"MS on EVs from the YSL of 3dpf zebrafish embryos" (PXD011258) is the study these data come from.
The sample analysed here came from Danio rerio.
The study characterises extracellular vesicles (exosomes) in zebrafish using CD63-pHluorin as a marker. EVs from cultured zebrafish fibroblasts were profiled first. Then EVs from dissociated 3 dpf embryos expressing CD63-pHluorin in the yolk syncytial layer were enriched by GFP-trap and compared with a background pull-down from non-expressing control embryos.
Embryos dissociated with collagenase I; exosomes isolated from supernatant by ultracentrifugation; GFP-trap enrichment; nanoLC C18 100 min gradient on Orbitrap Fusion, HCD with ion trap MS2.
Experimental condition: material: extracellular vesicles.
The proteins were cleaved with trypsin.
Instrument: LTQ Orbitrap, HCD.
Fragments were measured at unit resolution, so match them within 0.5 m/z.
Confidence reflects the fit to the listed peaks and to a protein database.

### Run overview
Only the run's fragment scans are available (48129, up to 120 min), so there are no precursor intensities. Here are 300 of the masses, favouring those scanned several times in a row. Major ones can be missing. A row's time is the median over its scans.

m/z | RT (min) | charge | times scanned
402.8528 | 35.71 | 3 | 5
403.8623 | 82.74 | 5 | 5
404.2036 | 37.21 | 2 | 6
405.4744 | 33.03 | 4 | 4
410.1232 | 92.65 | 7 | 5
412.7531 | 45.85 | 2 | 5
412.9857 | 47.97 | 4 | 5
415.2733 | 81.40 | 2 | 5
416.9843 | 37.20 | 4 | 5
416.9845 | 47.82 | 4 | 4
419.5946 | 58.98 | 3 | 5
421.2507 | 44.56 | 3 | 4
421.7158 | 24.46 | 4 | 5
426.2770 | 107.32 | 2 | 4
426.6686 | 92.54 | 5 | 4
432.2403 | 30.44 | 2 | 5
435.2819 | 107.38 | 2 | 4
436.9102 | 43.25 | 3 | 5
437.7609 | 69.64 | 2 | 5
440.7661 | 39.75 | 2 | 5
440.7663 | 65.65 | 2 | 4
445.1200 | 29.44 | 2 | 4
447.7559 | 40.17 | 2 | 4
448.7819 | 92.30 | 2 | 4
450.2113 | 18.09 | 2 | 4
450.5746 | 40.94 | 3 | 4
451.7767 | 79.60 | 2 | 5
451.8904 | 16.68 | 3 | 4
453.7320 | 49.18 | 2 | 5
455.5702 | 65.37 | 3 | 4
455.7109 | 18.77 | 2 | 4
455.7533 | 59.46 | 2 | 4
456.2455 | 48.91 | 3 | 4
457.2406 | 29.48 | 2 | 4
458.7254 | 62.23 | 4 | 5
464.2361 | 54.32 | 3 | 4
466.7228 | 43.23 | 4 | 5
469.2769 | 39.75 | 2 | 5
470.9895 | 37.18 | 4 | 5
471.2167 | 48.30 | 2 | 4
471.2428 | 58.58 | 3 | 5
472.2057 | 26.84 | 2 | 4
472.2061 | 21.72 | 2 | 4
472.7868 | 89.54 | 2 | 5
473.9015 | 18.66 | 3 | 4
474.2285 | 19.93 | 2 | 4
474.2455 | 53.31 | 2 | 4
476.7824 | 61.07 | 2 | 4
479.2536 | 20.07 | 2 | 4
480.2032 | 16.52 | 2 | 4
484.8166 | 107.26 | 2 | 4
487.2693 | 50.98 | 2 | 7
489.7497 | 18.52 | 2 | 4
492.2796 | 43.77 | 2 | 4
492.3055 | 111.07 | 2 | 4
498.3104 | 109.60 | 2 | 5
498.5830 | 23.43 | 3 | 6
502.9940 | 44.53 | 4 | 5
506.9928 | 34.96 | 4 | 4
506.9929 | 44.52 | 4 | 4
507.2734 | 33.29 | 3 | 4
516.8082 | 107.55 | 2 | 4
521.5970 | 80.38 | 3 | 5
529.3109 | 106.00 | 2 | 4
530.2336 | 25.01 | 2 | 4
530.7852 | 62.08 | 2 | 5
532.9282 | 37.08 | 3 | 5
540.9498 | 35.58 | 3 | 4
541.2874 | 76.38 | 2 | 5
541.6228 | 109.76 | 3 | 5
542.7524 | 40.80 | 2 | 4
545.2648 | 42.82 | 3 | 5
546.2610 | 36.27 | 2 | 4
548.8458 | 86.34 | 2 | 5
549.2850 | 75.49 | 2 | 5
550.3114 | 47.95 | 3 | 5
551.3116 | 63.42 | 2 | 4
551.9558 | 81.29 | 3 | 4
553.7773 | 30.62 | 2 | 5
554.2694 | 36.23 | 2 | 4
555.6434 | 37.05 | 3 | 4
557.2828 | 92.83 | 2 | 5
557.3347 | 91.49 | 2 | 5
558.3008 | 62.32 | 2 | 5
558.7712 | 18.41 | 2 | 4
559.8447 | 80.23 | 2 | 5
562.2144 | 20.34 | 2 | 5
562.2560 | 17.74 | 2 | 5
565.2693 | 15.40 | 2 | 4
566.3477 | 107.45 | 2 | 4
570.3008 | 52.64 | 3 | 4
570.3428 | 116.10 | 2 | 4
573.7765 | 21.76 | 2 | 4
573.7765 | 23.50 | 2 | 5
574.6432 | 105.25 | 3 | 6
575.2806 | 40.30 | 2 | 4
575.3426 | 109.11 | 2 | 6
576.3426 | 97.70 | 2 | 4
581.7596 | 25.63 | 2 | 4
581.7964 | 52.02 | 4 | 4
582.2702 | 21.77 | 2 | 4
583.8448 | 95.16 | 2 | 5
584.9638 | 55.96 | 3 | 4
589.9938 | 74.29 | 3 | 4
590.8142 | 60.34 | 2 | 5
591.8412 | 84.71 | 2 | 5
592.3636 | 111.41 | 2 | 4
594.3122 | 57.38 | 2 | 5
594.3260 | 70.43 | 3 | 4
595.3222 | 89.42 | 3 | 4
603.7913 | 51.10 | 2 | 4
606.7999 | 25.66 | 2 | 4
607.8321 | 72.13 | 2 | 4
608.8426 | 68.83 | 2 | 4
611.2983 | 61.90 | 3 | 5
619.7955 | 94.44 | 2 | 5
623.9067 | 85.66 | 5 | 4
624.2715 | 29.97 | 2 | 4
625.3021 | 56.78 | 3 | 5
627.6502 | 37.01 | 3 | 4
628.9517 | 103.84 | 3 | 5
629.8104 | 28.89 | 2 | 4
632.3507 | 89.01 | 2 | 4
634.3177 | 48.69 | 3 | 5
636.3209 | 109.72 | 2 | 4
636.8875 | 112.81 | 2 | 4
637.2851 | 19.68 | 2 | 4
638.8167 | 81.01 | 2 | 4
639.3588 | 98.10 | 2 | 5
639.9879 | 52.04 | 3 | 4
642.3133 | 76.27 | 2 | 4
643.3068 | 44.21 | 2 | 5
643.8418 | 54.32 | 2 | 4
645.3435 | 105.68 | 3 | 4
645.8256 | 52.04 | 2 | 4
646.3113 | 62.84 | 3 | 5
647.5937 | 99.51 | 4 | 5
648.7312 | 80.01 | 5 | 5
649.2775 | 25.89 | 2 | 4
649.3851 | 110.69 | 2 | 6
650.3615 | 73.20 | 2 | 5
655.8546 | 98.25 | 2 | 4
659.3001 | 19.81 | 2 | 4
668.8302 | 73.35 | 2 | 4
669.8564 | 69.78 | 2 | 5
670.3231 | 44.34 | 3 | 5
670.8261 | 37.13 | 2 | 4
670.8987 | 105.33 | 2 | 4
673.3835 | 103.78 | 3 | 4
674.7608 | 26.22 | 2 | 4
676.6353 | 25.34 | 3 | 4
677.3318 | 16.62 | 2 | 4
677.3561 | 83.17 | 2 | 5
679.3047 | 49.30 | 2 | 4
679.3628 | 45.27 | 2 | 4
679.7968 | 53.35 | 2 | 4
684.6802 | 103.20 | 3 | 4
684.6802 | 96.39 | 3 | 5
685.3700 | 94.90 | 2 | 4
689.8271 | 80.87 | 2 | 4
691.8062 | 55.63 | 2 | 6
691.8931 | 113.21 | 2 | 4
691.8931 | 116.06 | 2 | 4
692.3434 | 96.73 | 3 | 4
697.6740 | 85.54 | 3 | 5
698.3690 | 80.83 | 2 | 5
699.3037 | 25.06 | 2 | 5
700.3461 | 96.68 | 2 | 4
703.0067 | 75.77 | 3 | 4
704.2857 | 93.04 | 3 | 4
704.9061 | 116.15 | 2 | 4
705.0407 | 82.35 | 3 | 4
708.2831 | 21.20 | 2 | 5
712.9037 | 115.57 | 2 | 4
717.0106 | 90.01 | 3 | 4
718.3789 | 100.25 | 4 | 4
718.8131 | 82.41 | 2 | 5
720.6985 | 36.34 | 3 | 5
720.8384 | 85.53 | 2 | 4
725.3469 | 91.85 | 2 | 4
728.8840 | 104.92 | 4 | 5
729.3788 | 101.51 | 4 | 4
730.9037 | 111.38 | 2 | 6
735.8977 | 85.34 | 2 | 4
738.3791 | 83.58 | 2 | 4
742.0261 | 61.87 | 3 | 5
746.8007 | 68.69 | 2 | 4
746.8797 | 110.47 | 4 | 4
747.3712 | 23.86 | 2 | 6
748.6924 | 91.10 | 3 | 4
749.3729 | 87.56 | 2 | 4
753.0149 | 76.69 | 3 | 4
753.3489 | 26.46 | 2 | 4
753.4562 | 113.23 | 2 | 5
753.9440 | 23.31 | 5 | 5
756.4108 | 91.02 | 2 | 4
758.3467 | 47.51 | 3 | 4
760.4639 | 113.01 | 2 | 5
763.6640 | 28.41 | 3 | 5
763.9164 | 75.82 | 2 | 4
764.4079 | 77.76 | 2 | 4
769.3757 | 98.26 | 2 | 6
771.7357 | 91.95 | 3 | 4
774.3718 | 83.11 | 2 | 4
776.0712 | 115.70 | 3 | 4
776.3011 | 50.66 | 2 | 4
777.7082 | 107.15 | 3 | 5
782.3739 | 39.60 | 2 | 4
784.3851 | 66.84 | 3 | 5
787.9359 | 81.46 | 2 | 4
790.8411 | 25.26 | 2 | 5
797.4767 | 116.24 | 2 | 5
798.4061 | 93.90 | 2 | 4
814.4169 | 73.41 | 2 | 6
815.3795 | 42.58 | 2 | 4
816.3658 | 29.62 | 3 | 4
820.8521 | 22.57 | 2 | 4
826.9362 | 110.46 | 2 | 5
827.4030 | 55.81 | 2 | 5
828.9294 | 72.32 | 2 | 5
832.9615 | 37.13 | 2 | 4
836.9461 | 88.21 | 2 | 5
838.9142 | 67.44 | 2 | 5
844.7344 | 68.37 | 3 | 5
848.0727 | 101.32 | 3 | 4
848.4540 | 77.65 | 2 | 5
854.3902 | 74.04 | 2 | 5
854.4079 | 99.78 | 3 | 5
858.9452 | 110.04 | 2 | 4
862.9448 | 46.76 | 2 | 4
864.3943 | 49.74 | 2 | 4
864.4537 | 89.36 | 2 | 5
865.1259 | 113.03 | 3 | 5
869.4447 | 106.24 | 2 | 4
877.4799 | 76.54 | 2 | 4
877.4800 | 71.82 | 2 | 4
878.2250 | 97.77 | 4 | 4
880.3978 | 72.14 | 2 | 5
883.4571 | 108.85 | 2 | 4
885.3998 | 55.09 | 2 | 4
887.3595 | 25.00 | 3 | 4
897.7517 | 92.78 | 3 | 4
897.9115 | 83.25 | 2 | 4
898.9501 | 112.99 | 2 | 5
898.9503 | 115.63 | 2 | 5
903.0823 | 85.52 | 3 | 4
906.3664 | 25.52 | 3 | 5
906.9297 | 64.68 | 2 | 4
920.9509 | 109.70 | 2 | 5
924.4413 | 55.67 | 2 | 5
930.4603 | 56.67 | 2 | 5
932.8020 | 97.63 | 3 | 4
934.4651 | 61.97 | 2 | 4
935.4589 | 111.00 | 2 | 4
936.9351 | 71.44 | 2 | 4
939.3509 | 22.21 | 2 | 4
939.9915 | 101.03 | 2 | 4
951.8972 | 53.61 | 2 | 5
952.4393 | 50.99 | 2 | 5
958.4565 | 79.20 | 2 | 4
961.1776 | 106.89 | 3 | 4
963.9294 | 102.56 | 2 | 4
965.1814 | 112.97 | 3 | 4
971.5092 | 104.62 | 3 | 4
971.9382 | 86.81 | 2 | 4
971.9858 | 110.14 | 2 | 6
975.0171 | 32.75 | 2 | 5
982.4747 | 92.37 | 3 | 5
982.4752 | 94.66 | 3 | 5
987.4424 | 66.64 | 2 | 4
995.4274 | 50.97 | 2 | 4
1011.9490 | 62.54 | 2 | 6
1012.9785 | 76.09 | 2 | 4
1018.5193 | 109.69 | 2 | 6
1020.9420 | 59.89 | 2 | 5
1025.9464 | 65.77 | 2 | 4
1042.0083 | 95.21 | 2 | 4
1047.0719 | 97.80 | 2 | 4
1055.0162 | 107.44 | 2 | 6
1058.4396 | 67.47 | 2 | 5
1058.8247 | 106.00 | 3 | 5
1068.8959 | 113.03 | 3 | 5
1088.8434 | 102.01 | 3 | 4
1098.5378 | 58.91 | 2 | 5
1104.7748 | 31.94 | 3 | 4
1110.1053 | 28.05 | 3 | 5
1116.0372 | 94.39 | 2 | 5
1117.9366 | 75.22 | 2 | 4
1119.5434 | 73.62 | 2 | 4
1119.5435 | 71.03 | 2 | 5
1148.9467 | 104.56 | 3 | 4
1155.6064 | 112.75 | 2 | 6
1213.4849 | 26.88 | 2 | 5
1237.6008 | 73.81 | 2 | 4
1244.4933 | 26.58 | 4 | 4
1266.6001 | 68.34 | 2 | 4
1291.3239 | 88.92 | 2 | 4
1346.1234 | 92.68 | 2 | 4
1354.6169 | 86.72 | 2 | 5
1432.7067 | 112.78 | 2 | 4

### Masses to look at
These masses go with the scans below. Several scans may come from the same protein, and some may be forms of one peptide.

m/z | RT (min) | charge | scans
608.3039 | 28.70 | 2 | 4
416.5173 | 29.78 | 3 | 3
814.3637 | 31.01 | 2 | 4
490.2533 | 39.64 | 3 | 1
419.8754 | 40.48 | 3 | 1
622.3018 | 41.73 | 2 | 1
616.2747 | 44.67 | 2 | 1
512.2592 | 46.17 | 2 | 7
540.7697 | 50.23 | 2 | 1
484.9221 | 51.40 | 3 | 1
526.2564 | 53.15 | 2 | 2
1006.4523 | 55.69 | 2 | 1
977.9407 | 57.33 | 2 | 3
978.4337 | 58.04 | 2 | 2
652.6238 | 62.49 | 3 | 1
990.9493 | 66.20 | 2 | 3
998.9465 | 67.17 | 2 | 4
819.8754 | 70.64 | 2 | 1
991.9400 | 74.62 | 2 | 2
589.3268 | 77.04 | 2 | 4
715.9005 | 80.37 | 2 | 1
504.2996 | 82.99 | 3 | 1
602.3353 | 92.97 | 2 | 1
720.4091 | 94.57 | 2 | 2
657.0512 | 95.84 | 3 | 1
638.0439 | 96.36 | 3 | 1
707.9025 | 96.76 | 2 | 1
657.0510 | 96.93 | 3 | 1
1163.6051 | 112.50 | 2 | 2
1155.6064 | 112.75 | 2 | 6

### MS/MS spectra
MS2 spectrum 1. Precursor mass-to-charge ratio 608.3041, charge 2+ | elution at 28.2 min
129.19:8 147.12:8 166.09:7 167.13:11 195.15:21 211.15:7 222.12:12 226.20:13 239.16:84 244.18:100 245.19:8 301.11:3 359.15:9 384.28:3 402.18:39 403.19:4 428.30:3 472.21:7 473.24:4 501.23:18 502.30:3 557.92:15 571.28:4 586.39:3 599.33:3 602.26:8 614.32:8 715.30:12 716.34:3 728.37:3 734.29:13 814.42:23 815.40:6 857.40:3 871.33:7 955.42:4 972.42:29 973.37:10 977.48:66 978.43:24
Hits:
1. THYVINEDPK - 0.99
Protein: Vitellogenin 1 (vtg1, Q1LWN2)
Peak annotations:
147.12	y1
244.18	y2
359.15	y3
602.26	y5
715.30	y6
814.42	y7
977.48	y8
557.92	y9²⁺
239.16	b2
402.18	b3
501.23	b4
614.32	b5
728.37	b6
857.40	b7
972.42	b8
129.19	y1-H2O
226.20	y2-H2O
222.12	b2-NH3
384.28	b3-H2O
955.42	b8-NH3
211.15	a2
586.39	a5
599.33	parent-H2O²⁺
403.19	b3 13C
502.30	b4 13C
716.34	y6 13C
815.40	y7 13C
973.37	b8 13C
978.43	y8 13C

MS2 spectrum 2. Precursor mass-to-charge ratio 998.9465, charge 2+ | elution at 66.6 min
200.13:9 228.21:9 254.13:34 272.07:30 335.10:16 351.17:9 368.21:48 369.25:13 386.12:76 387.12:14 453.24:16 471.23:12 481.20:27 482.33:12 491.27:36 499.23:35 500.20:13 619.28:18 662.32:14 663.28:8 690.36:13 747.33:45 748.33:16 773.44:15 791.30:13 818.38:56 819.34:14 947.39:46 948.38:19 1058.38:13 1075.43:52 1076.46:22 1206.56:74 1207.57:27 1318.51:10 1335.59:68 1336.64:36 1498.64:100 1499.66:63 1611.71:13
Hits:
1. (ac)-TQNIYEMQEAGAQGVC(cam)R - 0.55
Protein: Vitellogenin 1 (vtg1, Q1LWN2), if the peptide is right
Peak annotations:
335.10	y2
491.27	y4
619.28	y5
690.36	y6
747.33	y7
818.38	y8
947.39	y9
1075.43	y10
1206.56	y11
1335.59	y12
1498.64	y13
1611.71	y14
272.07	b2
386.12	b3
499.23	b4
662.32	b5
791.30	b6
1058.38	y10-NH3
1318.51	y12-NH3
254.13	b2-H2O
368.21	b3-H2O
481.20	b4-H2O
773.44	b6-H2O
471.23	a4
369.25	b3-H2O 13C
387.12	b3 13C
500.20	b4 13C
663.28	b5 13C
748.33	y7 13C
819.34	y8 13C
948.38	y9 13C
1076.46	y10 13C
1207.57	y11 13C
1336.64	y12 13C
1499.66	y13 13C

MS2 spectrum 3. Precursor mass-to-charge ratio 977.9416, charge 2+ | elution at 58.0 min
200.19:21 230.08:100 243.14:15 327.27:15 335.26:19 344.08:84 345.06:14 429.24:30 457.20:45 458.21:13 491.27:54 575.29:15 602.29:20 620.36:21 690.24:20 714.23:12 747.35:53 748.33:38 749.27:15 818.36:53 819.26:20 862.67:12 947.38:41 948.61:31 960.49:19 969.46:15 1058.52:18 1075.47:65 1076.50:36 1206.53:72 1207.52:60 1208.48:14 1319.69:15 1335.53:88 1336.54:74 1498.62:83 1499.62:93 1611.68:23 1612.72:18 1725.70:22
Hits:
1. TQNIYEMQEAGAQGVC(cam)R - 0.99
Protein: Vitellogenin 1 (vtg1, Q1LWN2)
Peak annotations:
335.26	y2
491.27	y4
690.24	y6
747.35	y7
818.36	y8
947.38	y9
1075.47	y10
1206.53	y11
1335.53	y12
1498.62	y13
1611.68	y14
1725.70	y15
230.08	b2
344.08	b3
457.20	b4
620.36	b5
749.27	b6
1058.52	y10-NH3
602.29	b5-H2O
429.24	a4
458.21	b4 13C
819.26	y8 13C
1076.50	y10 13C
1207.52	y11 13C
1499.62	y13 13C
1612.72	y14 13C

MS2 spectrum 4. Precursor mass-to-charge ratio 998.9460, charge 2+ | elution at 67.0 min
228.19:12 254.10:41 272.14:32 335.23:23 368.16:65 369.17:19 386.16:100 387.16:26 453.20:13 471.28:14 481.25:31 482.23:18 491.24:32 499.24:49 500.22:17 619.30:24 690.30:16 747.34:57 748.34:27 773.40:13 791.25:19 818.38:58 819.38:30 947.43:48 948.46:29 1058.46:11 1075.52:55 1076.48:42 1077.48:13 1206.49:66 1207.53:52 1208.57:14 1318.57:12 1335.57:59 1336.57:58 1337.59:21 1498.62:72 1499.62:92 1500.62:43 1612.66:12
Relative to scan 3, this peptide measures about 42.01 Da heavier. The peaks in common include that scan's y6, y7, y8, y9, y10, y11, y12 and y13. Shifted by that mass: that scan's b2 to 272.14, b3 to 386.16, b4 to 499.24, b6 to 791.25.
Hits:
1. (ac)-TQNIYEMQEAGAQGVC(cam)R - 0.55
Protein: Vitellogenin 1 (vtg1, Q1LWN2), if the peptide is right
Peak annotations:
335.23	y2
491.24	y4
619.30	y5
690.30	y6
747.34	y7
818.38	y8
947.43	y9
1075.52	y10
1206.49	y11
1335.57	y12
1498.62	y13
272.14	b2
386.16	b3
499.24	b4
791.25	b6
1058.46	y10-NH3
1318.57	y12-NH3
254.10	b2-H2O
368.16	b3-H2O
481.25	b4-H2O
773.40	b6-H2O
471.28	a4
387.16	b3 13C
500.22	b4 13C
748.34	y7 13C
819.38	y8 13C
948.46	y9 13C
1076.48	y10 13C
1207.53	y11 13C
1336.57	y12 13C

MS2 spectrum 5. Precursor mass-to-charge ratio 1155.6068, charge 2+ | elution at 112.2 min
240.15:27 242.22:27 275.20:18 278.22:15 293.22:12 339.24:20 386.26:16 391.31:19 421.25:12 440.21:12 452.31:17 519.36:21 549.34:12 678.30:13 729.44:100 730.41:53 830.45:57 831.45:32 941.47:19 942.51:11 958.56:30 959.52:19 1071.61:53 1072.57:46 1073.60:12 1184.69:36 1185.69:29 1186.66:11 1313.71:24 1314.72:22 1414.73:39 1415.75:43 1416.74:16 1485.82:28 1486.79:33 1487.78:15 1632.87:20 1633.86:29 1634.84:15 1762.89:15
Hits:
1. GSLQYEFATEILQTPIQLMK - 0.50
2. GSLQYEFATEILQTPLQLMK - 0.50
The I/L forms fit the peaks equally well.
Protein: Vitellogenin 1 (vtg1, Q1LWN2)
Peak annotations, taking the likeliest candidate:
278.22	y2
391.31	y3
519.36	y4
729.44	y6
830.45	y7
958.56	y8
1071.61	y9
1184.69	y10
1313.71	y11
1414.73	y12
1485.82	y13
1632.87	y14
386.26	b4
549.34	b5
678.30	b6
941.47	y8-NH3
240.15	b3-H2O
730.41	y6 13C
831.45	y7 13C
942.51	y8-NH3 13C
959.52	y8 13C
1185.69	y10 13C
1314.72	y11 13C
1415.75	y12 13C

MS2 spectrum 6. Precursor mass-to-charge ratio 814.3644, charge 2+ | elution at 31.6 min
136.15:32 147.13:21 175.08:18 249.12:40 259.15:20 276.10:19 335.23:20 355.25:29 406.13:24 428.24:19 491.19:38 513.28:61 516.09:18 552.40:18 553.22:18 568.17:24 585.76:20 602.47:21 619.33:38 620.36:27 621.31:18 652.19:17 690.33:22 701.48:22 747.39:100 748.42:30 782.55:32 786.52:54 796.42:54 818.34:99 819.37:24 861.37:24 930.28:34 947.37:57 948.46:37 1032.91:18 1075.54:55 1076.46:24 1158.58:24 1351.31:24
Compared with scan 3, this peptide measures about 327.15 Da lighter. The peaks in common include that scan's y2, y4, y6, y7, y8, y9 and y10.
Hits:
1. IYEM(ox)QEAGAQGVC(cam)R - 0.99
Protein: Vitellogenin 1 (vtg1, Q1LWN2)
Peak annotations:
175.08	y1
335.23	y2
491.19	y4
619.33	y5
690.33	y6
747.39	y7
818.34	y8
947.37	y9
1075.54	y10
406.13	b3
553.22	b4
259.15	b2-H2O
249.12	a2
136.15	imm. Y
748.42	y7 13C
819.37	y8 13C
948.46	y9 13C
1076.46	y10 13C

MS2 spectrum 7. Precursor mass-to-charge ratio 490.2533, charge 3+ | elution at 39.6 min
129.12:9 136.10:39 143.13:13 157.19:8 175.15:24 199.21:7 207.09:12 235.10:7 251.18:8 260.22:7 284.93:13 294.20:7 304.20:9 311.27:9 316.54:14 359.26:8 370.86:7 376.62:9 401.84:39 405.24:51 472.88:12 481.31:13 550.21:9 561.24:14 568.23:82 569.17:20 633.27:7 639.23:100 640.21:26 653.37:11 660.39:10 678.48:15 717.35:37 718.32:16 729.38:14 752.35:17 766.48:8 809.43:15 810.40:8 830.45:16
Hits:
1. (cam)-IM(ox)KDVGLAYTER - 0.35
2. IM(ox)K(cam)DVGLAYTER - 0.25
3. IM(ox)KD(cam)VGLAYTER - 0.15
The site of the modification is ambiguous.
Protein: Vitellogenin 1 (vtg1, Q1LWN2), if the peptide is right
Peak annotations, taking the likeliest candidate:
175.15	y1
304.20	y2
405.24	y3
568.23	y4
284.93	y4²⁺
639.23	y5
752.35	y6
376.62	y6²⁺
809.43	y7
561.24	b4
660.39	b5
717.35	b6
359.26	b6²⁺
830.45	b7
157.19	y1-H2O
550.21	y4-H2O
143.13	a1
136.10	imm. Y
569.17	y4 13C
640.21	y5 13C
718.32	b6 13C
810.40	y7 13C

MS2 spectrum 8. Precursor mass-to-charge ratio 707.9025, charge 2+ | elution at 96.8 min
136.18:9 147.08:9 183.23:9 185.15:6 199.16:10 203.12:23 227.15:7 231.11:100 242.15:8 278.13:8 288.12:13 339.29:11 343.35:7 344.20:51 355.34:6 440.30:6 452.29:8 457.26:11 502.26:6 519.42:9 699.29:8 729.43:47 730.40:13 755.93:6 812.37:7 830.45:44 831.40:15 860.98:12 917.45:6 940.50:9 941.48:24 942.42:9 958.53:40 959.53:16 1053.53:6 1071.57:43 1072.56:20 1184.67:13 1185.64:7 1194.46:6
Hits:
1. TEILQTPIQLMK - 0.50
2. TEILQTPLQLMK - 0.50
The I/L forms fit the peaks equally well.
Protein: Vitellogenin 1 (vtg1, Q1LWN2)
Peak annotations, taking the likeliest candidate:
147.08	y1
278.13	y2
519.42	y4
729.43	y6
830.45	y7
958.53	y8
1071.57	y9
1184.67	y10
231.11	b2
344.20	b3
457.26	b4
502.26	y4-NH3
812.37	y7-H2O
940.50	y8-H2O
941.48	y8-NH3
1053.53	y9-H2O
440.30	b4-NH3
203.12	a2
730.40	y6 13C
831.40	y7 13C
942.42	y8-NH3 13C
959.53	y8 13C
1072.56	y9 13C
1185.64	y10 13C

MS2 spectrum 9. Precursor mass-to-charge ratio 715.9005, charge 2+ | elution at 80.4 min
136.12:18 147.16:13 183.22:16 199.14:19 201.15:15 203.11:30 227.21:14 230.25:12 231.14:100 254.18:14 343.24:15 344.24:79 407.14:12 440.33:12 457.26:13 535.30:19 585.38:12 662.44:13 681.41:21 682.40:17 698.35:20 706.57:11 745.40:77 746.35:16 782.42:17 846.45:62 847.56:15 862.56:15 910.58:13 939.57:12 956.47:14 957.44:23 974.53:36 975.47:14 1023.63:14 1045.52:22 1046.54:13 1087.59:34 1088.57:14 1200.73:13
Hits:
1. TEILQTPIQLM(ox)K - 0.50
2. TEILQTPLQLM(ox)K - 0.50
The I/L forms fit the peaks equally well.
Protein: Vitellogenin 1 (vtg1, Q1LWN2)
Peak annotations, taking the likeliest candidate:
147.16	y1
407.14	y3
535.30	y4
745.40	y6
846.45	y7
974.53	y8
1087.59	y9
1200.73	y10
231.14	b2
344.24	b3
457.26	b4
585.38	b5
956.47	y8-H2O
957.44	y8-NH3
203.11	a2
746.35	y6 13C
847.56	y7 13C
975.47	y8 13C
1088.57	y9 13C

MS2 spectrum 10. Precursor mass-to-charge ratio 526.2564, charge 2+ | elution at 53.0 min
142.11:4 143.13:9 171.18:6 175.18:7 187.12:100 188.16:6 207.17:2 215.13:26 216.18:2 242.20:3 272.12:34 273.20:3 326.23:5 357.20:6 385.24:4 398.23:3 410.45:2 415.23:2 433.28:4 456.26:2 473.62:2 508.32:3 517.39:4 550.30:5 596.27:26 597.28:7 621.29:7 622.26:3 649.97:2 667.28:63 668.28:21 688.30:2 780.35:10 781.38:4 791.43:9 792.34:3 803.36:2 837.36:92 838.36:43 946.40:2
Hits:
1. DVGLAYT(fo)ER - 0.90
Protein: Vitellogenin 1 (vtg1, Q1LWN2)
Peak annotations:
175.18	y1
433.28	y3
596.27	y4
667.28	y5
780.35	y6
837.36	y7
215.13	b2
272.12	b3
385.24	b4
456.26	b5
415.23	y3-H2O
187.12	a2
357.20	a4
517.39	parent-H2O²⁺
597.28	y4 13C
668.28	y5 13C
781.38	y6 13C
838.36	y7 13C

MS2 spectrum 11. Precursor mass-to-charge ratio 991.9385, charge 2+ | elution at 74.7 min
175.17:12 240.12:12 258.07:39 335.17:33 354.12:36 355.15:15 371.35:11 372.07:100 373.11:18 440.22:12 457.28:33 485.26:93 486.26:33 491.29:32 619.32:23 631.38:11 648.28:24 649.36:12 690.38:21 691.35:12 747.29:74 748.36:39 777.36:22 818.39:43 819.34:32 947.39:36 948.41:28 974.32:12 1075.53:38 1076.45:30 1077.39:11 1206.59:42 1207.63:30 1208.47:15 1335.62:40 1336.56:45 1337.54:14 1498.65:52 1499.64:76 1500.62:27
Relative to scan 3, this peptide measures about 27.99 Da heavier. Recurring here: that scan's y6, y7, y8, y9, y10, y11, y12 and y13. Moved by the same mass: scan 3's b2 to 258.07, b3 to 372.07, b4 to 485.26, b5 to 648.28, b6 to 777.36.
Hits:
1. T(fo)QNIYEMQEAGAQGVC(cam)R - 0.60
2. (fo)-TQNIYEMQEAGAQGVC(cam)R - 0.25
The site of the modification is ambiguous.
Protein: Vitellogenin 1 (vtg1, Q1LWN2)
Peak annotations, taking the likeliest candidate:
175.17	y1
335.17	y2
491.29	y4
619.32	y5
690.38	y6
747.29	y7
818.39	y8
947.39	y9
1075.53	y10
1206.59	y11
1335.62	y12
1498.65	y13
258.07	b2
372.07	b3
485.26	b4
648.28	b5
777.36	b6
240.12	b2-H2O
354.12	b3-H2O
631.38	b5-NH3
457.28	a4
373.11	b3 13C
486.26	b4 13C
649.36	b5 13C
748.36	y7 13C
948.41	y9 13C
1076.45	y10 13C
1207.63	y11 13C

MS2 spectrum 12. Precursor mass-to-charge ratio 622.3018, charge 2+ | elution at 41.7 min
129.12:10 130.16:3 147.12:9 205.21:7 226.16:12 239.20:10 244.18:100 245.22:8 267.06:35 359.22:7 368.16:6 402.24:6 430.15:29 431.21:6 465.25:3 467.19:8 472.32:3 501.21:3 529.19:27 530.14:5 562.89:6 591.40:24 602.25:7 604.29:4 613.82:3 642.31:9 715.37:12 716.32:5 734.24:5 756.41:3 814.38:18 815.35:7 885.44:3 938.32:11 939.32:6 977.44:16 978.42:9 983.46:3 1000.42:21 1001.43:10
Hits:
1. (fo)-THYVINEDPK - 0.50
2. T(fo)HYVINEDPK - 0.40
The site of the modification is ambiguous.
Protein: Vitellogenin 1 (vtg1, Q1LWN2)
Peak annotations, taking the likeliest candidate:
147.12	y1
244.18	y2
359.22	y3
602.25	y5
715.37	y6
814.38	y7
977.44	y8
267.06	b2
430.15	b3
529.19	b4
642.31	b5
756.41	b6
885.44	b7
1000.42	b8
129.12	y1-H2O
226.16	y2-H2O
983.46	b8-NH3
239.20	a2
402.24	a3
501.21	a4
431.21	b3 13C
530.14	b4 13C
716.32	y6 13C
815.35	y7 13C
978.42	y8 13C
1001.43	b8 13C

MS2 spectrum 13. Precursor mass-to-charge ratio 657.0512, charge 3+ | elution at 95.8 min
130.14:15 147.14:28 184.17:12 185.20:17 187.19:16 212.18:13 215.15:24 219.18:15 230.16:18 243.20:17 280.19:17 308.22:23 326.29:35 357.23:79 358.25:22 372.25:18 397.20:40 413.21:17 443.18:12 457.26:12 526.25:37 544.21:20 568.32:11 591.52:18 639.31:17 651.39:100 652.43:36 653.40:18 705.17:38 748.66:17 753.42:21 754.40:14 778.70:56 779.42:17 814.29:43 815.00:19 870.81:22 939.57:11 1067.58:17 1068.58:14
Hits:
1. QTLAFVEIEK(cam)TPVVPIK - 0.55
2. QTLAFVEIE(cam)KTPVVPIK - 0.15
The site of the modification is ambiguous.
Protein: Vitellogenin 1 (vtg1, Q1LWN2), if the peptide is right
Peak annotations, taking the likeliest candidate:
147.14	y1
357.23	y3
652.43	y6
753.42	y7
1067.58	y9
705.17	y12²⁺
778.70	y13²⁺
814.29	y14²⁺
870.81	y15²⁺
230.16	b2
130.14	y1-NH3
243.20	y2-NH3
212.18	b2-H2O
397.20	b4-NH3
544.21	b5-NH3
651.39	parent-H2O³⁺
358.25	y3 13C
653.40	y6 13C
1068.58	y9 13C

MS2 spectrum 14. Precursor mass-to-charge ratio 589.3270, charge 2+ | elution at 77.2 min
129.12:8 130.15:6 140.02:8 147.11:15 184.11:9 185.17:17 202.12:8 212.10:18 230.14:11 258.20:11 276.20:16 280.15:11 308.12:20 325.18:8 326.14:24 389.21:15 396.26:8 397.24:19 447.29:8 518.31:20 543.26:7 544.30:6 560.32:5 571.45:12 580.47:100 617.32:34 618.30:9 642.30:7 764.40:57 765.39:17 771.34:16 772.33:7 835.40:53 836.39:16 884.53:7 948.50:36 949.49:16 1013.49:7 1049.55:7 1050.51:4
Hits:
1. QTLAFVEIEK - 0.99
Protein: Vitellogenin 1 (vtg1, Q1LWN2)
Peak annotations:
147.11	y1
276.20	y2
389.21	y3
518.31	y4
617.32	y5
764.40	y6
835.40	y7
948.50	y8
1049.55	y9
230.14	b2
129.12	y1-H2O
258.20	y2-H2O
212.10	b2-H2O
325.18	b3-H2O
326.14	b3-NH3
396.26	b4-H2O
397.24	b4-NH3
543.26	b5-H2O
642.30	b6-H2O
771.34	b7-H2O
884.53	b8-H2O
1013.49	b9-H2O
202.12	a2
580.47	parent-H2O²⁺
618.30	y5 13C
765.39	y6 13C
836.39	y7 13C
949.49	y8 13C
1050.51	y9 13C

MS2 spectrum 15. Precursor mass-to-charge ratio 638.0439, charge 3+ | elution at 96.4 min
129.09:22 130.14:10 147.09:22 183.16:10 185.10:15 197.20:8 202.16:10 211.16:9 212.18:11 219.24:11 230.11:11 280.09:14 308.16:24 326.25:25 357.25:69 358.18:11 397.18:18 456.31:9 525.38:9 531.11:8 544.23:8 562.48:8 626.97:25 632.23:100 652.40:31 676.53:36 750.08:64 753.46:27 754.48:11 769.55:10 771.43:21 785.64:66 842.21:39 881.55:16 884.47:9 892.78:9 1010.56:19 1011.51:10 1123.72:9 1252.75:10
Against scan 14, this peptide measures about 734.47 Da heavier. Recurring here: scan 14's b2 and y1. Moved by the same mass: that scan's y2 to 1010.56 (y9 here), y3 to 1123.72 (y10 here), y4 to 1252.75 (y11 here).
Hits:
1. QTLAFVEIEKTPVVPIK - 0.99
Protein: Vitellogenin 1 (vtg1, Q1LWN2)
Peak annotations:
147.09	y1
357.25	y3
456.31	y4
652.40	y6
753.46	y7
881.55	y8
1010.56	y9
1123.72	y10
562.48	y10²⁺
1252.75	y11
626.97	y11²⁺
676.53	y12²⁺
750.08	y13²⁺
785.64	y14²⁺
842.21	y15²⁺
892.78	y16²⁺
230.11	b2
129.09	y1-H2O
397.18	b4-NH3
544.23	b5-NH3
771.43	b7-H2O
884.47	b8-H2O
769.55	b14-H2O²⁺
202.16	a2
632.23	parent-H2O³⁺
358.18	y3 13C
754.48	y7 13C
1011.51	y9 13C

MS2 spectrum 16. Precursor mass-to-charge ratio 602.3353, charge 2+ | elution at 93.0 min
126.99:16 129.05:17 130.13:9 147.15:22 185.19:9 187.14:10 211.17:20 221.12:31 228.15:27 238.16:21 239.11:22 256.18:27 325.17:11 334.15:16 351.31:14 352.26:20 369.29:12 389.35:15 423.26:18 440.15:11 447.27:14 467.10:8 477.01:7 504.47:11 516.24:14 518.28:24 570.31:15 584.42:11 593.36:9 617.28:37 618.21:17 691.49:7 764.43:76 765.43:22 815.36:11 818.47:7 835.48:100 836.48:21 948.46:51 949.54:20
Compared with scan 14, this peptide measures about 26.02 Da heavier. Shared peaks include scan 14's y1, y3, y4, y5, y6, y7 and y8. Shifted by that mass: that scan's b2 to 256.18.
Hits:
1. (+26)-QTLAFVEIEK - 0.50
Protein: Vitellogenin 1 (vtg1, Q1LWN2), if the peptide is right
Peak annotations:
147.15	y1
389.35	y3
518.28	y4
617.28	y5
764.43	y6
835.48	y7
948.46	y8
256.18	b2
369.29	b3
440.15	b4
815.36	b7
129.05	y1-H2O
818.47	y7-NH3
238.16	b2-H2O
239.11	b2-NH3
351.31	b3-H2O
352.26	b3-NH3
423.26	b4-NH3
570.31	b5-NH3
126.99	a1
228.15	a2
593.36	parent-H2O²⁺
618.21	y5 13C
765.43	y6 13C
836.48	y7 13C
949.54	y8 13C

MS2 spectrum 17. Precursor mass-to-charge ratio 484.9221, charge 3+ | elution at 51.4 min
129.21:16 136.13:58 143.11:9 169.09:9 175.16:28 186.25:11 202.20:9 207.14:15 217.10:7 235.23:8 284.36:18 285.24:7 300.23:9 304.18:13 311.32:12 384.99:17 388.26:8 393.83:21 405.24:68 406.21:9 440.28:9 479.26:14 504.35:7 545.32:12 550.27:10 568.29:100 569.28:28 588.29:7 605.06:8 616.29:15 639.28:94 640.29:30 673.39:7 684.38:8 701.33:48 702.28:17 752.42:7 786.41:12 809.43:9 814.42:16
Hits:
1. (cam)-IMKDVGLAYTER - 0.30
2. IMK(cam)DVGLAYTER - 0.20
3. IM(cam)KDVGLAYTER - 0.10
4. IMKD(cam)VGLAYTER - 0.10
The site of the modification is ambiguous.
Protein: Vitellogenin 1 (vtg1, Q1LWN2), if the peptide is right
Peak annotations, taking the likeliest candidate:
175.16	y1
304.18	y2
405.24	y3
568.29	y4
639.28	y5
752.42	y6
809.43	y7
545.32	b4
701.33	b6
814.42	b7
550.27	y4-H2O
684.38	b6-NH3
143.11	a1
673.39	a6
479.26	parent-H2O³⁺
136.13	imm. Y
406.21	y3 13C
569.28	y4 13C
640.29	y5 13C
702.28	b6 13C

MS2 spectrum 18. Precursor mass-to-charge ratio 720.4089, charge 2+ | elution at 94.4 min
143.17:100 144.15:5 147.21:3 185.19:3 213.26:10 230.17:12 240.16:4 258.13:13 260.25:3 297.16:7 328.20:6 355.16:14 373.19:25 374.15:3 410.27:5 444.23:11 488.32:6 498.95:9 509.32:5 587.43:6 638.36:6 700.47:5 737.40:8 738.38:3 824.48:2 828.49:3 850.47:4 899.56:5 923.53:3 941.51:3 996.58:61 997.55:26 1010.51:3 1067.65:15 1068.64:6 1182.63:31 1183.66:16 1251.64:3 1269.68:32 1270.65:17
Hits:
1. (cam)-ISDAPAQIVEVLK - 0.75
Protein: Vitellogenin 1 (vtg1, Q1LWN2), if the peptide is right
Peak annotations:
147.21	y1
260.25	y2
488.32	y4
587.43	y5
700.47	y6
828.49	y7
899.56	y8
996.58	y9
498.95	y9²⁺
1067.65	y10
1182.63	y11
1269.68	y12
258.13	b2
373.19	b3
444.23	b4
1251.64	y12-H2O
240.16	b2-H2O
355.16	b3-H2O
143.17	a1
230.17	a2
374.15	b3 13C
997.55	y9 13C
1068.64	y10 13C
1183.66	y11 13C
1270.65	y12 13C

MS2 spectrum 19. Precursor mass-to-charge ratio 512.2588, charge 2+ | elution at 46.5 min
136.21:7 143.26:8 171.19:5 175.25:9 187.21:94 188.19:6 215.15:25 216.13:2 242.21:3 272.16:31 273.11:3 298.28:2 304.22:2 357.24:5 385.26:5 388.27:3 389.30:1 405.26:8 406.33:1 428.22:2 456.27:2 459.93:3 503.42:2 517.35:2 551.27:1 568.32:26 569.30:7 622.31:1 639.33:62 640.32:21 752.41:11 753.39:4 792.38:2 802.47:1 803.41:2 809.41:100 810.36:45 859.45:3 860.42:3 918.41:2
Relative to scan 10, this peptide measures about 28.00 Da lighter. Shared peaks include scan 10's b2, b3, b4, b5 and y1. Shifted by that mass: scan 10's y3 to 405.26, y4 to 568.32, y5 to 639.33, y6 to 752.41, y7 to 809.41.
Hits:
1. DVGLAYTER - 0.99
Protein: Vitellogenin 1 (vtg1, Q1LWN2)
Peak annotations:
175.25	y1
304.22	y2
405.26	y3
568.32	y4
639.33	y5
752.41	y6
809.41	y7
215.15	b2
272.16	b3
385.26	b4
456.27	b5
388.27	y3-NH3
187.21	a2
357.24	a4
428.22	a5
503.42	parent-H2O²⁺
136.21	imm. Y
406.33	y3 13C
569.30	y4 13C
640.32	y5 13C
753.39	y6 13C
810.36	y7 13C

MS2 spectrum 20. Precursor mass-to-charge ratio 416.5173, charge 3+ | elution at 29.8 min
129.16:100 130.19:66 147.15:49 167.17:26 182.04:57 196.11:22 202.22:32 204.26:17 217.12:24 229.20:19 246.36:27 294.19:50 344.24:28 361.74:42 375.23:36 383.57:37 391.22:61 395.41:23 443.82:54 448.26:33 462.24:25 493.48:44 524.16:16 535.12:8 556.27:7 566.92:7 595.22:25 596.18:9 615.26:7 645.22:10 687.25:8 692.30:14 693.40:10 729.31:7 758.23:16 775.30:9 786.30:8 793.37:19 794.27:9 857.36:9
Hits:
1. DM(ox)VH(cam)DDAPFK - 0.70
Protein: Vitellogenin 1 (vtg1, Q1LWN2), if the peptide is right
Peak annotations:
147.15	y1
294.19	y2
391.22	y3
196.11	y3²⁺
462.24	y4
692.30	y6
443.82	y7²⁺
493.48	y8²⁺
566.92	y9²⁺
556.27	b4
786.30	b6
857.36	b7
129.16	y1-H2O

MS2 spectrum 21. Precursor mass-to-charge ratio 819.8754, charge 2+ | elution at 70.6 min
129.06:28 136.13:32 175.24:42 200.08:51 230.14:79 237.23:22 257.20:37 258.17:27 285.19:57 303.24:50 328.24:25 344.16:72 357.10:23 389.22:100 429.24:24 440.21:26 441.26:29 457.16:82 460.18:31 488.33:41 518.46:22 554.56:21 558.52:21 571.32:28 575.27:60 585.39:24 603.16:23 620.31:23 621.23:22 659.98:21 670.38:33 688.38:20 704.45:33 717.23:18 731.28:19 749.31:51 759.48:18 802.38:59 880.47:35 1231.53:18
Against scan 3, the neutral mass is about 316.13 Da lighter. Shared peaks include scan 3's b2, b3, b4, b5 and b6. Moved by the same mass: scan 3's y4 to 175.24 (y2 here), y10 to 759.48 (y8 here).
Hits:
1. TQNIYEMQEAGAQGV - 0.99
Protein: Vitellogenin 1 (vtg1, Q1LWN2)
Peak annotations:
175.24	y2
303.24	y3
759.48	y8
230.14	b2
344.16	b3
457.16	b4
620.31	b5
749.31	b6
880.47	b7
285.19	y3-H2O
357.10	y4-NH3
440.21	b4-NH3
603.16	b5-NH3
731.28	b6-H2O
429.24	a4
136.13	imm. Y

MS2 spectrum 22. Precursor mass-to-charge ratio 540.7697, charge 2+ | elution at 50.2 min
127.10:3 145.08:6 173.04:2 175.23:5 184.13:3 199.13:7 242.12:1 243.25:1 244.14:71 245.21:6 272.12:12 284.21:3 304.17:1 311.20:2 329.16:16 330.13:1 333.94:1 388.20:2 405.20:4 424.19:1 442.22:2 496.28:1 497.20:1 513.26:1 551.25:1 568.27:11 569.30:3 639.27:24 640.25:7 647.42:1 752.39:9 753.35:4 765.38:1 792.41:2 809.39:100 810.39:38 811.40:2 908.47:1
Against scan 19, the neutral mass is about 57.02 Da heavier. The peaks in common include scan 19's y1, y2, y3, y4, y5, y6 and y7. Moved by the same mass: scan 19's b2 to 272.12, b3 to 329.16, b4 to 442.22, b5 to 513.26.
Hits:
1. (cam)-DVGLAYTER - 0.70
2. D(cam)VGLAYTER - 0.20
The site of the modification is ambiguous.
Protein: Vitellogenin 1 (vtg1, Q1LWN2)
Peak annotations, taking the likeliest candidate:
175.23	y1
304.17	y2
405.20	y3
568.27	y4
639.27	y5
752.39	y6
809.39	y7
272.12	b2
329.16	b3
442.22	b4
513.26	b5
388.20	y3-NH3
311.20	b3-H2O
424.19	b4-H2O
145.08	a1
244.14	a2
569.30	y4 13C
640.25	y5 13C
753.35	y6 13C
810.39	y7 13C

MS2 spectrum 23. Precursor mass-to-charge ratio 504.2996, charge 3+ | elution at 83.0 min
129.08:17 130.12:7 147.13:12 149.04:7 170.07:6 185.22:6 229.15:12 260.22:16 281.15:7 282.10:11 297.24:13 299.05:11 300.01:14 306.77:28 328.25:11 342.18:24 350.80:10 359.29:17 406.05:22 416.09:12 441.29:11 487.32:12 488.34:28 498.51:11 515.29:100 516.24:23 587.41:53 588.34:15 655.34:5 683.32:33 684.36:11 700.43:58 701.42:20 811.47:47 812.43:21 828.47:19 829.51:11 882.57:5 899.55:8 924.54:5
Hits:
1. KISDAPAQIVEVLK - 0.99
Protein: Vitellogenin 1 (vtg1, Q1LWN2)
Peak annotations:
147.13	y1
260.22	y2
359.29	y3
488.34	y4
587.41	y5
700.43	y6
350.80	y6²⁺
828.47	y7
899.55	y8
515.29	b5
306.77	b6²⁺
811.47	b8
924.54	b9
129.08	y1-H2O
882.57	y8-NH3
441.29	y8-H2O²⁺
487.32	a5
342.18	b7²⁺ or y3-NH3
683.32	b7 or b13²⁺
498.51	parent-H2O³⁺
516.24	b5 13C
588.34	y5 13C
701.42	y6 13C
812.43	b8 13C
829.51	y7 13C

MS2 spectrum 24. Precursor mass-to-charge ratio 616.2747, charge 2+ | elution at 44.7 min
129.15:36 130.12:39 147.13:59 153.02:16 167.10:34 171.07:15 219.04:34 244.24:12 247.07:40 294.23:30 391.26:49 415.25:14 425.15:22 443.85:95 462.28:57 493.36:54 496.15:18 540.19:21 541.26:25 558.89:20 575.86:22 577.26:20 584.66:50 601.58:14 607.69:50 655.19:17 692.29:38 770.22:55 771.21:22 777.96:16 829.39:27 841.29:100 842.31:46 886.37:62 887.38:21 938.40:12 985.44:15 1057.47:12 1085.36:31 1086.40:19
Hits:
1. DMVH(cam)DDAPFK - 0.75
Protein: Vitellogenin 1 (vtg1, Q1LWN2), if the peptide is right
Peak annotations:
147.13	y1
294.23	y2
391.26	y3
462.28	y4
577.26	y5
692.29	y6
886.37	y7
443.85	y7²⁺
985.44	y8
493.36	y8²⁺
558.89	y9²⁺
247.07	b2
540.19	b4
655.19	b5
770.22	b6
841.29	b7
938.40	b8
1085.36	b9
129.15	y1-H2O
130.12	y1-NH3
219.04	a2
1057.47	a9
771.21	b6 13C
842.31	b7 13C
887.38	y7 13C
1086.40	b9 13C

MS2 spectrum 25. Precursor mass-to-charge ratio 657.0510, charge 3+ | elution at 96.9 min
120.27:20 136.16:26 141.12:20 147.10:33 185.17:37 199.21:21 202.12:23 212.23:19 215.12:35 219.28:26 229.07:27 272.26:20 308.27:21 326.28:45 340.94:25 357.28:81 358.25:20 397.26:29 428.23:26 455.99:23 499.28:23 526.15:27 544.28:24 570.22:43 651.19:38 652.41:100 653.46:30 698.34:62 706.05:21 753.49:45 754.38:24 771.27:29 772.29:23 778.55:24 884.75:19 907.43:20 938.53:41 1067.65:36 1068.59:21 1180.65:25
Against scan 15, the neutral mass is about 57.02 Da heavier. Shared peaks include that scan's y1, y3, y6 and y7. Moved by the same mass, divided by the ion's charge: that scan's y8 to 938.53, y9 to 1067.65, y10 to 1180.65, y13²⁺ to 778.55.
Hits:
1. QTLAFVEIEK(cam)TPVVPIK - 0.85
Protein: Vitellogenin 1 (vtg1, Q1LWN2)
Peak annotations:
147.10	y1
357.28	y3
652.41	y6
753.49	y7
938.53	y8
1067.65	y9
1180.65	y10
778.55	y13²⁺
397.26	b4-NH3
544.28	b5-NH3
202.12	a2
651.19	parent-H2O³⁺
120.27	imm. F
358.25	y3 13C
653.46	y6 13C
754.38	y7 13C
1068.59	y9 13C

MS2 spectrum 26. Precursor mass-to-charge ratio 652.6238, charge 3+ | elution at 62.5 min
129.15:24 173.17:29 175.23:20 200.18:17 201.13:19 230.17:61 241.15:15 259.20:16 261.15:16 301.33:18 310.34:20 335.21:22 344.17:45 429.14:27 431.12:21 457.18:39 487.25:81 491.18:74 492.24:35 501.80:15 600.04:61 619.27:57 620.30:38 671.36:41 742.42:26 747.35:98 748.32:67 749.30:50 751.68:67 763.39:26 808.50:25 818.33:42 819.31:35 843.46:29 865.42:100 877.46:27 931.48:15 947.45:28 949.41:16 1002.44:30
Compared with scan 3, the neutral mass is about 0.98 Da heavier. Shared peaks include scan 3's b2, b3, b4, y2, y4, y7, y8 and y9.
Hits:
1. TQNIYEMQ(deam)EAGAQGVC(cam)R - 0.80
2. TQNIYEMQEAGAQ(deam)GVC(cam)R - 0.15
The site of the modification is ambiguous.
Protein: Vitellogenin 1 (vtg1, Q1LWN2)
Peak annotations, taking the likeliest candidate:
175.23	y1
335.21	y2
491.18	y4
619.27	y5
310.34	y5²⁺
747.35	y7
818.33	y8
947.45	y9
230.17	b2
344.17	b3
457.18	b4

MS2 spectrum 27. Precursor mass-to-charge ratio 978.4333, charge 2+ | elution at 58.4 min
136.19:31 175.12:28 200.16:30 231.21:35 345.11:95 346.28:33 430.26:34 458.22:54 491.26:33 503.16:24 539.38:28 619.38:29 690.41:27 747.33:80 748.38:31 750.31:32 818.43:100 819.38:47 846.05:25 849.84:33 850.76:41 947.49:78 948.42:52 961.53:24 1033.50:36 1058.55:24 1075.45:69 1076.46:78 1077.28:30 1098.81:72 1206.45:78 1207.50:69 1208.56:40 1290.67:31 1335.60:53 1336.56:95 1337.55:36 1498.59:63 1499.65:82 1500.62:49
Relative to scan 3, this peptide measures about 0.98 Da heavier. The peaks in common include scan 3's y6, y7, y8, y9, y10, y11, y12 and y13.
Hits:
1. TQ(deam)NIYEMQEAGAQGVC(cam)R - 0.90
2. TQN(deam)IYEMQEAGAQGVC(cam)R - 0.05
The site of the modification is ambiguous.
Protein: Vitellogenin 1 (vtg1, Q1LWN2)
Peak annotations, taking the likeliest candidate:
175.12	y1
491.26	y4
619.38	y5
690.41	y6
747.33	y7
818.43	y8
947.49	y9
1075.45	y10
1206.45	y11
1335.60	y12
1498.59	y13
231.21	b2
345.11	b3
458.22	b4
750.31	b6
1058.55	y10-NH3
430.26	a4
136.19	imm. Y
748.38	y7 13C
819.38	y8 13C
948.42	y9 13C
1207.50	y11 13C

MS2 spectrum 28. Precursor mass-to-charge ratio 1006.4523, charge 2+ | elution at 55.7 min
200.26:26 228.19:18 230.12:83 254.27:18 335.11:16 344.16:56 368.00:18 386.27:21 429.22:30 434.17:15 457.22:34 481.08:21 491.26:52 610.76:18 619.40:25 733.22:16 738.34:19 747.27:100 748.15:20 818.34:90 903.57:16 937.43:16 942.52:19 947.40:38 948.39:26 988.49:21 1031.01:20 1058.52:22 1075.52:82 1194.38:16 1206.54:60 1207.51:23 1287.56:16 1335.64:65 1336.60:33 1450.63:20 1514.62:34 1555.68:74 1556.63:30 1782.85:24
Hits:
1. TQNIYE(cam)MQEAGAQGVC(cam)R - 0.45
Protein: Vitellogenin 1 (vtg1, Q1LWN2), if the peptide is right
Peak annotations:
335.11	y2
434.17	y3
491.26	y4
619.40	y5
747.27	y7
818.34	y8
947.40	y9
1075.52	y10
1206.54	y11
1555.68	y13
1782.85	y15
230.12	b2
344.16	b3
457.22	b4
937.43	b7
1194.38	b9
1058.52	y10-NH3
429.22	a4
748.15	y7 13C
948.39	y9 13C
1207.51	y11 13C
1556.63	y13 13C

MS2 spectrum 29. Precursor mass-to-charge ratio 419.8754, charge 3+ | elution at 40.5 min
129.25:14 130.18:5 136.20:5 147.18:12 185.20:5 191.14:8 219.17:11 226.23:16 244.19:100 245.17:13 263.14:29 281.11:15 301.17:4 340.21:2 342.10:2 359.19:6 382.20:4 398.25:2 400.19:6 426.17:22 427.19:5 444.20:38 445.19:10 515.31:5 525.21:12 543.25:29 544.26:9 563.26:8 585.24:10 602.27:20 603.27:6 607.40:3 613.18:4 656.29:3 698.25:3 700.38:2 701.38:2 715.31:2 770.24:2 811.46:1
Against scan 1, this peptide measures about 42.01 Da heavier. The peaks in common include scan 1's y1, y2, y3, y5 and y6. Moved by the same mass: that scan's b2 to 281.11, b3 to 444.20, b4 to 543.25, b5 to 656.29.
Hits:
1. (ac)-THYVINEDPK - 0.90
Protein: Vitellogenin 1 (vtg1, Q1LWN2)
Peak annotations:
147.18	y1
244.19	y2
359.19	y3
602.27	y5
715.31	y6
281.11	b2
444.20	b3
543.25	b4
656.29	b5
226.23	y2-H2O
342.10	y3-NH3
585.24	y5-NH3
263.14	b2-H2O
426.17	b3-H2O
525.21	b4-H2O
515.31	a4
136.20	imm. Y
427.19	b3-H2O 13C
445.19	b3 13C
544.26	b4 13C
603.27	y5 13C

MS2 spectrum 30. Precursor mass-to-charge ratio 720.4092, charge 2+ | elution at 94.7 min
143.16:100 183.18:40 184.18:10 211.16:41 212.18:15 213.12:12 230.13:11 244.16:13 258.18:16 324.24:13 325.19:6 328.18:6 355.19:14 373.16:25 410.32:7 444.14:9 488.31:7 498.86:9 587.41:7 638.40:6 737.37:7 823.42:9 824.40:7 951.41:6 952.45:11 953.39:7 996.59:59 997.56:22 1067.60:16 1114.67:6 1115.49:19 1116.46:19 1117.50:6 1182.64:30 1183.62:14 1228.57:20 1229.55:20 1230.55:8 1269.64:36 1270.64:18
Relative to scan 23, the neutral mass is about 71.07 Da lighter. The peaks in common include that scan's y4 and y5. Shifted by that mass: that scan's b5 to 444.14 (b4 here).
Hits:
1. (cam)-ISDAPAQIVEVLK - 0.65
Protein: Vitellogenin 1 (vtg1, Q1LWN2), if the peptide is right
Peak annotations:
488.31	y4
587.41	y5
996.59	y9
498.86	y9²⁺
1067.60	y10
1182.64	y11
1269.64	y12
258.18	b2
373.16	b3
444.14	b4
952.45	b9
355.19	b3-H2O
143.16	a1
230.13	a2
953.39	b9 13C
997.56	y9 13C
1183.62	y11 13C
1270.64	y12 13C

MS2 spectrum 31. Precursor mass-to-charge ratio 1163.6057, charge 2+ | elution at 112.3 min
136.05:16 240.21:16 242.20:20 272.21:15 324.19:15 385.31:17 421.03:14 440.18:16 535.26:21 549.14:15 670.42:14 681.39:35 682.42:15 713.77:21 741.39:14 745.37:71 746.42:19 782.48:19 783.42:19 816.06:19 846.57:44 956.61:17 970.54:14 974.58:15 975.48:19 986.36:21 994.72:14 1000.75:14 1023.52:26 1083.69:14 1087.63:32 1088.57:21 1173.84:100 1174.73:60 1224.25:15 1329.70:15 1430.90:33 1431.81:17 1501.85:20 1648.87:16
Hits:
1. GSLQYEFATEILQTPIQLM(ox)K - 0.50
2. GSLQYEFATEILQTPLQLM(ox)K - 0.50
The I/L forms fit the peaks equally well.
Protein: Vitellogenin 1 (vtg1, Q1LWN2)
Peak annotations, taking the likeliest candidate:
535.26	y4
745.37	y6
846.57	y7
974.58	y8
1087.63	y9
1329.70	y11
1430.90	y12
1501.85	y13
1648.87	y14
549.14	b5
956.61	y8-H2O
816.06	y14-H2O²⁺
240.21	b3-H2O
136.05	imm. Y
746.42	y6 13C
1088.57	y9 13C
1431.81	y12 13C

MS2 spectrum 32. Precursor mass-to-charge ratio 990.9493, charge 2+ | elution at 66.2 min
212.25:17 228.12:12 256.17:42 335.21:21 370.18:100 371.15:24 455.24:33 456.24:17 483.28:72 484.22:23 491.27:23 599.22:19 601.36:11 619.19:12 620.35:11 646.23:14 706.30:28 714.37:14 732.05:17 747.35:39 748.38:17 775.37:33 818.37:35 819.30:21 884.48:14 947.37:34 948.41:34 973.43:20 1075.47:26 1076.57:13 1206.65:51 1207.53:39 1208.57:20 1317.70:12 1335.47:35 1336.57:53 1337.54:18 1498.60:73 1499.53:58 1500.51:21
Against scan 3, this peptide measures about 26.02 Da heavier. The peaks in common include scan 3's y4, y7, y8, y9, y10, y11, y12 and y13. Shifted by that mass: scan 3's b2 to 256.17, b3 to 370.18, b4 to 483.28, b5 to 646.23, b6 to 775.37.
Hits:
1. (+26)-TQNIYEMQEAGAQGVC(cam)R - 0.90
Protein: Vitellogenin 1 (vtg1, Q1LWN2)
Peak annotations:
335.21	y2
491.27	y4
619.19	y5
747.35	y7
818.37	y8
947.37	y9
1075.47	y10
1206.65	y11
1335.47	y12
1498.60	y13
256.17	b2
370.18	b3
483.28	b4
646.23	b5
775.37	b6
601.36	y5-H2O
228.12	a2
455.24	a4
371.15	b3 13C
484.22	b4 13C
748.38	y7 13C
819.30	y8 13C
1076.57	y10 13C
1207.53	y11 13C
1499.53	y13 13C

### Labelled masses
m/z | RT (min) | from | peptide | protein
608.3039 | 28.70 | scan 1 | THYVINEDPK | vtg1
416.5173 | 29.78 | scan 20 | DM(ox)VH(cam)DDAPFK (uncertain) | vtg1, if the peptide is right
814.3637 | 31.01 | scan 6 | IYEM(ox)QEAGAQGVC(cam)R | vtg1
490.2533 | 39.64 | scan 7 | (cam)-IM(ox)KDVGLAYTER (only a guess) | vtg1, if the peptide is right
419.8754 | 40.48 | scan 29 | (ac)-THYVINEDPK | vtg1
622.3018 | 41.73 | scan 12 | (fo)-THYVINEDPK (site uncertain) | vtg1
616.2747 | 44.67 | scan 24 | DMVH(cam)DDAPFK (uncertain) | vtg1, if the peptide is right
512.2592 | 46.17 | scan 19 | DVGLAYTER | vtg1
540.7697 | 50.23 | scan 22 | (cam)-DVGLAYTER (site uncertain) | vtg1
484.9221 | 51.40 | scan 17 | (cam)-IMKDVGLAYTER (only a guess) | vtg1, if the peptide is right
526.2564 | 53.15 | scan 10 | DVGLAYT(fo)ER | vtg1
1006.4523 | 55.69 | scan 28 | TQNIYE(cam)MQEAGAQGVC(cam)R (only a guess) | vtg1, if the peptide is right
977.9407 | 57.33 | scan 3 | TQNIYEMQEAGAQGVC(cam)R | vtg1
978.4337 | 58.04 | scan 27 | TQ(deam)NIYEMQEAGAQGVC(cam)R (site uncertain) | vtg1
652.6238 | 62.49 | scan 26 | TQNIYEMQ(deam)EAGAQGVC(cam)R (site uncertain) | vtg1
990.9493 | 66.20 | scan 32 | (+26)-TQNIYEMQEAGAQGVC(cam)R | vtg1
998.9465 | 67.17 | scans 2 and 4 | (ac)-TQNIYEMQEAGAQGVC(cam)R (uncertain) | vtg1, if the peptide is right
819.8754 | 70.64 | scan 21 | TQNIYEMQEAGAQGV | vtg1
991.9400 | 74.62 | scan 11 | T(fo)QNIYEMQEAGAQGVC(cam)R (site uncertain) | vtg1
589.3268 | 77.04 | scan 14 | QTLAFVEIEK | vtg1
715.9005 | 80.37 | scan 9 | TEILQTPIQLM(ox)K (I or L uncertain) | vtg1
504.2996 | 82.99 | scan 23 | KISDAPAQIVEVLK | vtg1
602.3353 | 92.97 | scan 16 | (+26)-QTLAFVEIEK (uncertain) | vtg1, if the peptide is right
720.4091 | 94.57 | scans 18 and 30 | (cam)-ISDAPAQIVEVLK (uncertain) | vtg1, if the peptide is right
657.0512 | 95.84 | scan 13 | QTLAFVEIEK(cam)TPVVPIK (uncertain) | vtg1, if the peptide is right
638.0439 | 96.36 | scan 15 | QTLAFVEIEKTPVVPIK | vtg1
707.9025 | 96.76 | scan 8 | TEILQTPIQLMK (I or L uncertain) | vtg1
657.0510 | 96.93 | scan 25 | QTLAFVEIEK(cam)TPVVPIK | vtg1
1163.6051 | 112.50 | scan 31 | GSLQYEFATEILQTPIQLM(ox)K (I or L uncertain) | vtg1
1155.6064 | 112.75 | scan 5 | GSLQYEFATEILQTPIQLMK (I or L uncertain) | vtg1

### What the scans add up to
- Scans 1, 3, 5, 6, 8, 9, 10, 11, 12, 14, 15, 19, 21, 22, 23, 25, 26, 27, 29, 31 and 32: 10 peptides of Vitellogenin 1 (vtg1, Q1LWN2). These scans cover residues 147-173, 195-203, 260-276 and 283-315 of its 1362 residues. Scans 2, 4, 7, 13, 16, 17, 18, 20, 24, 28 and 30 may belong here too.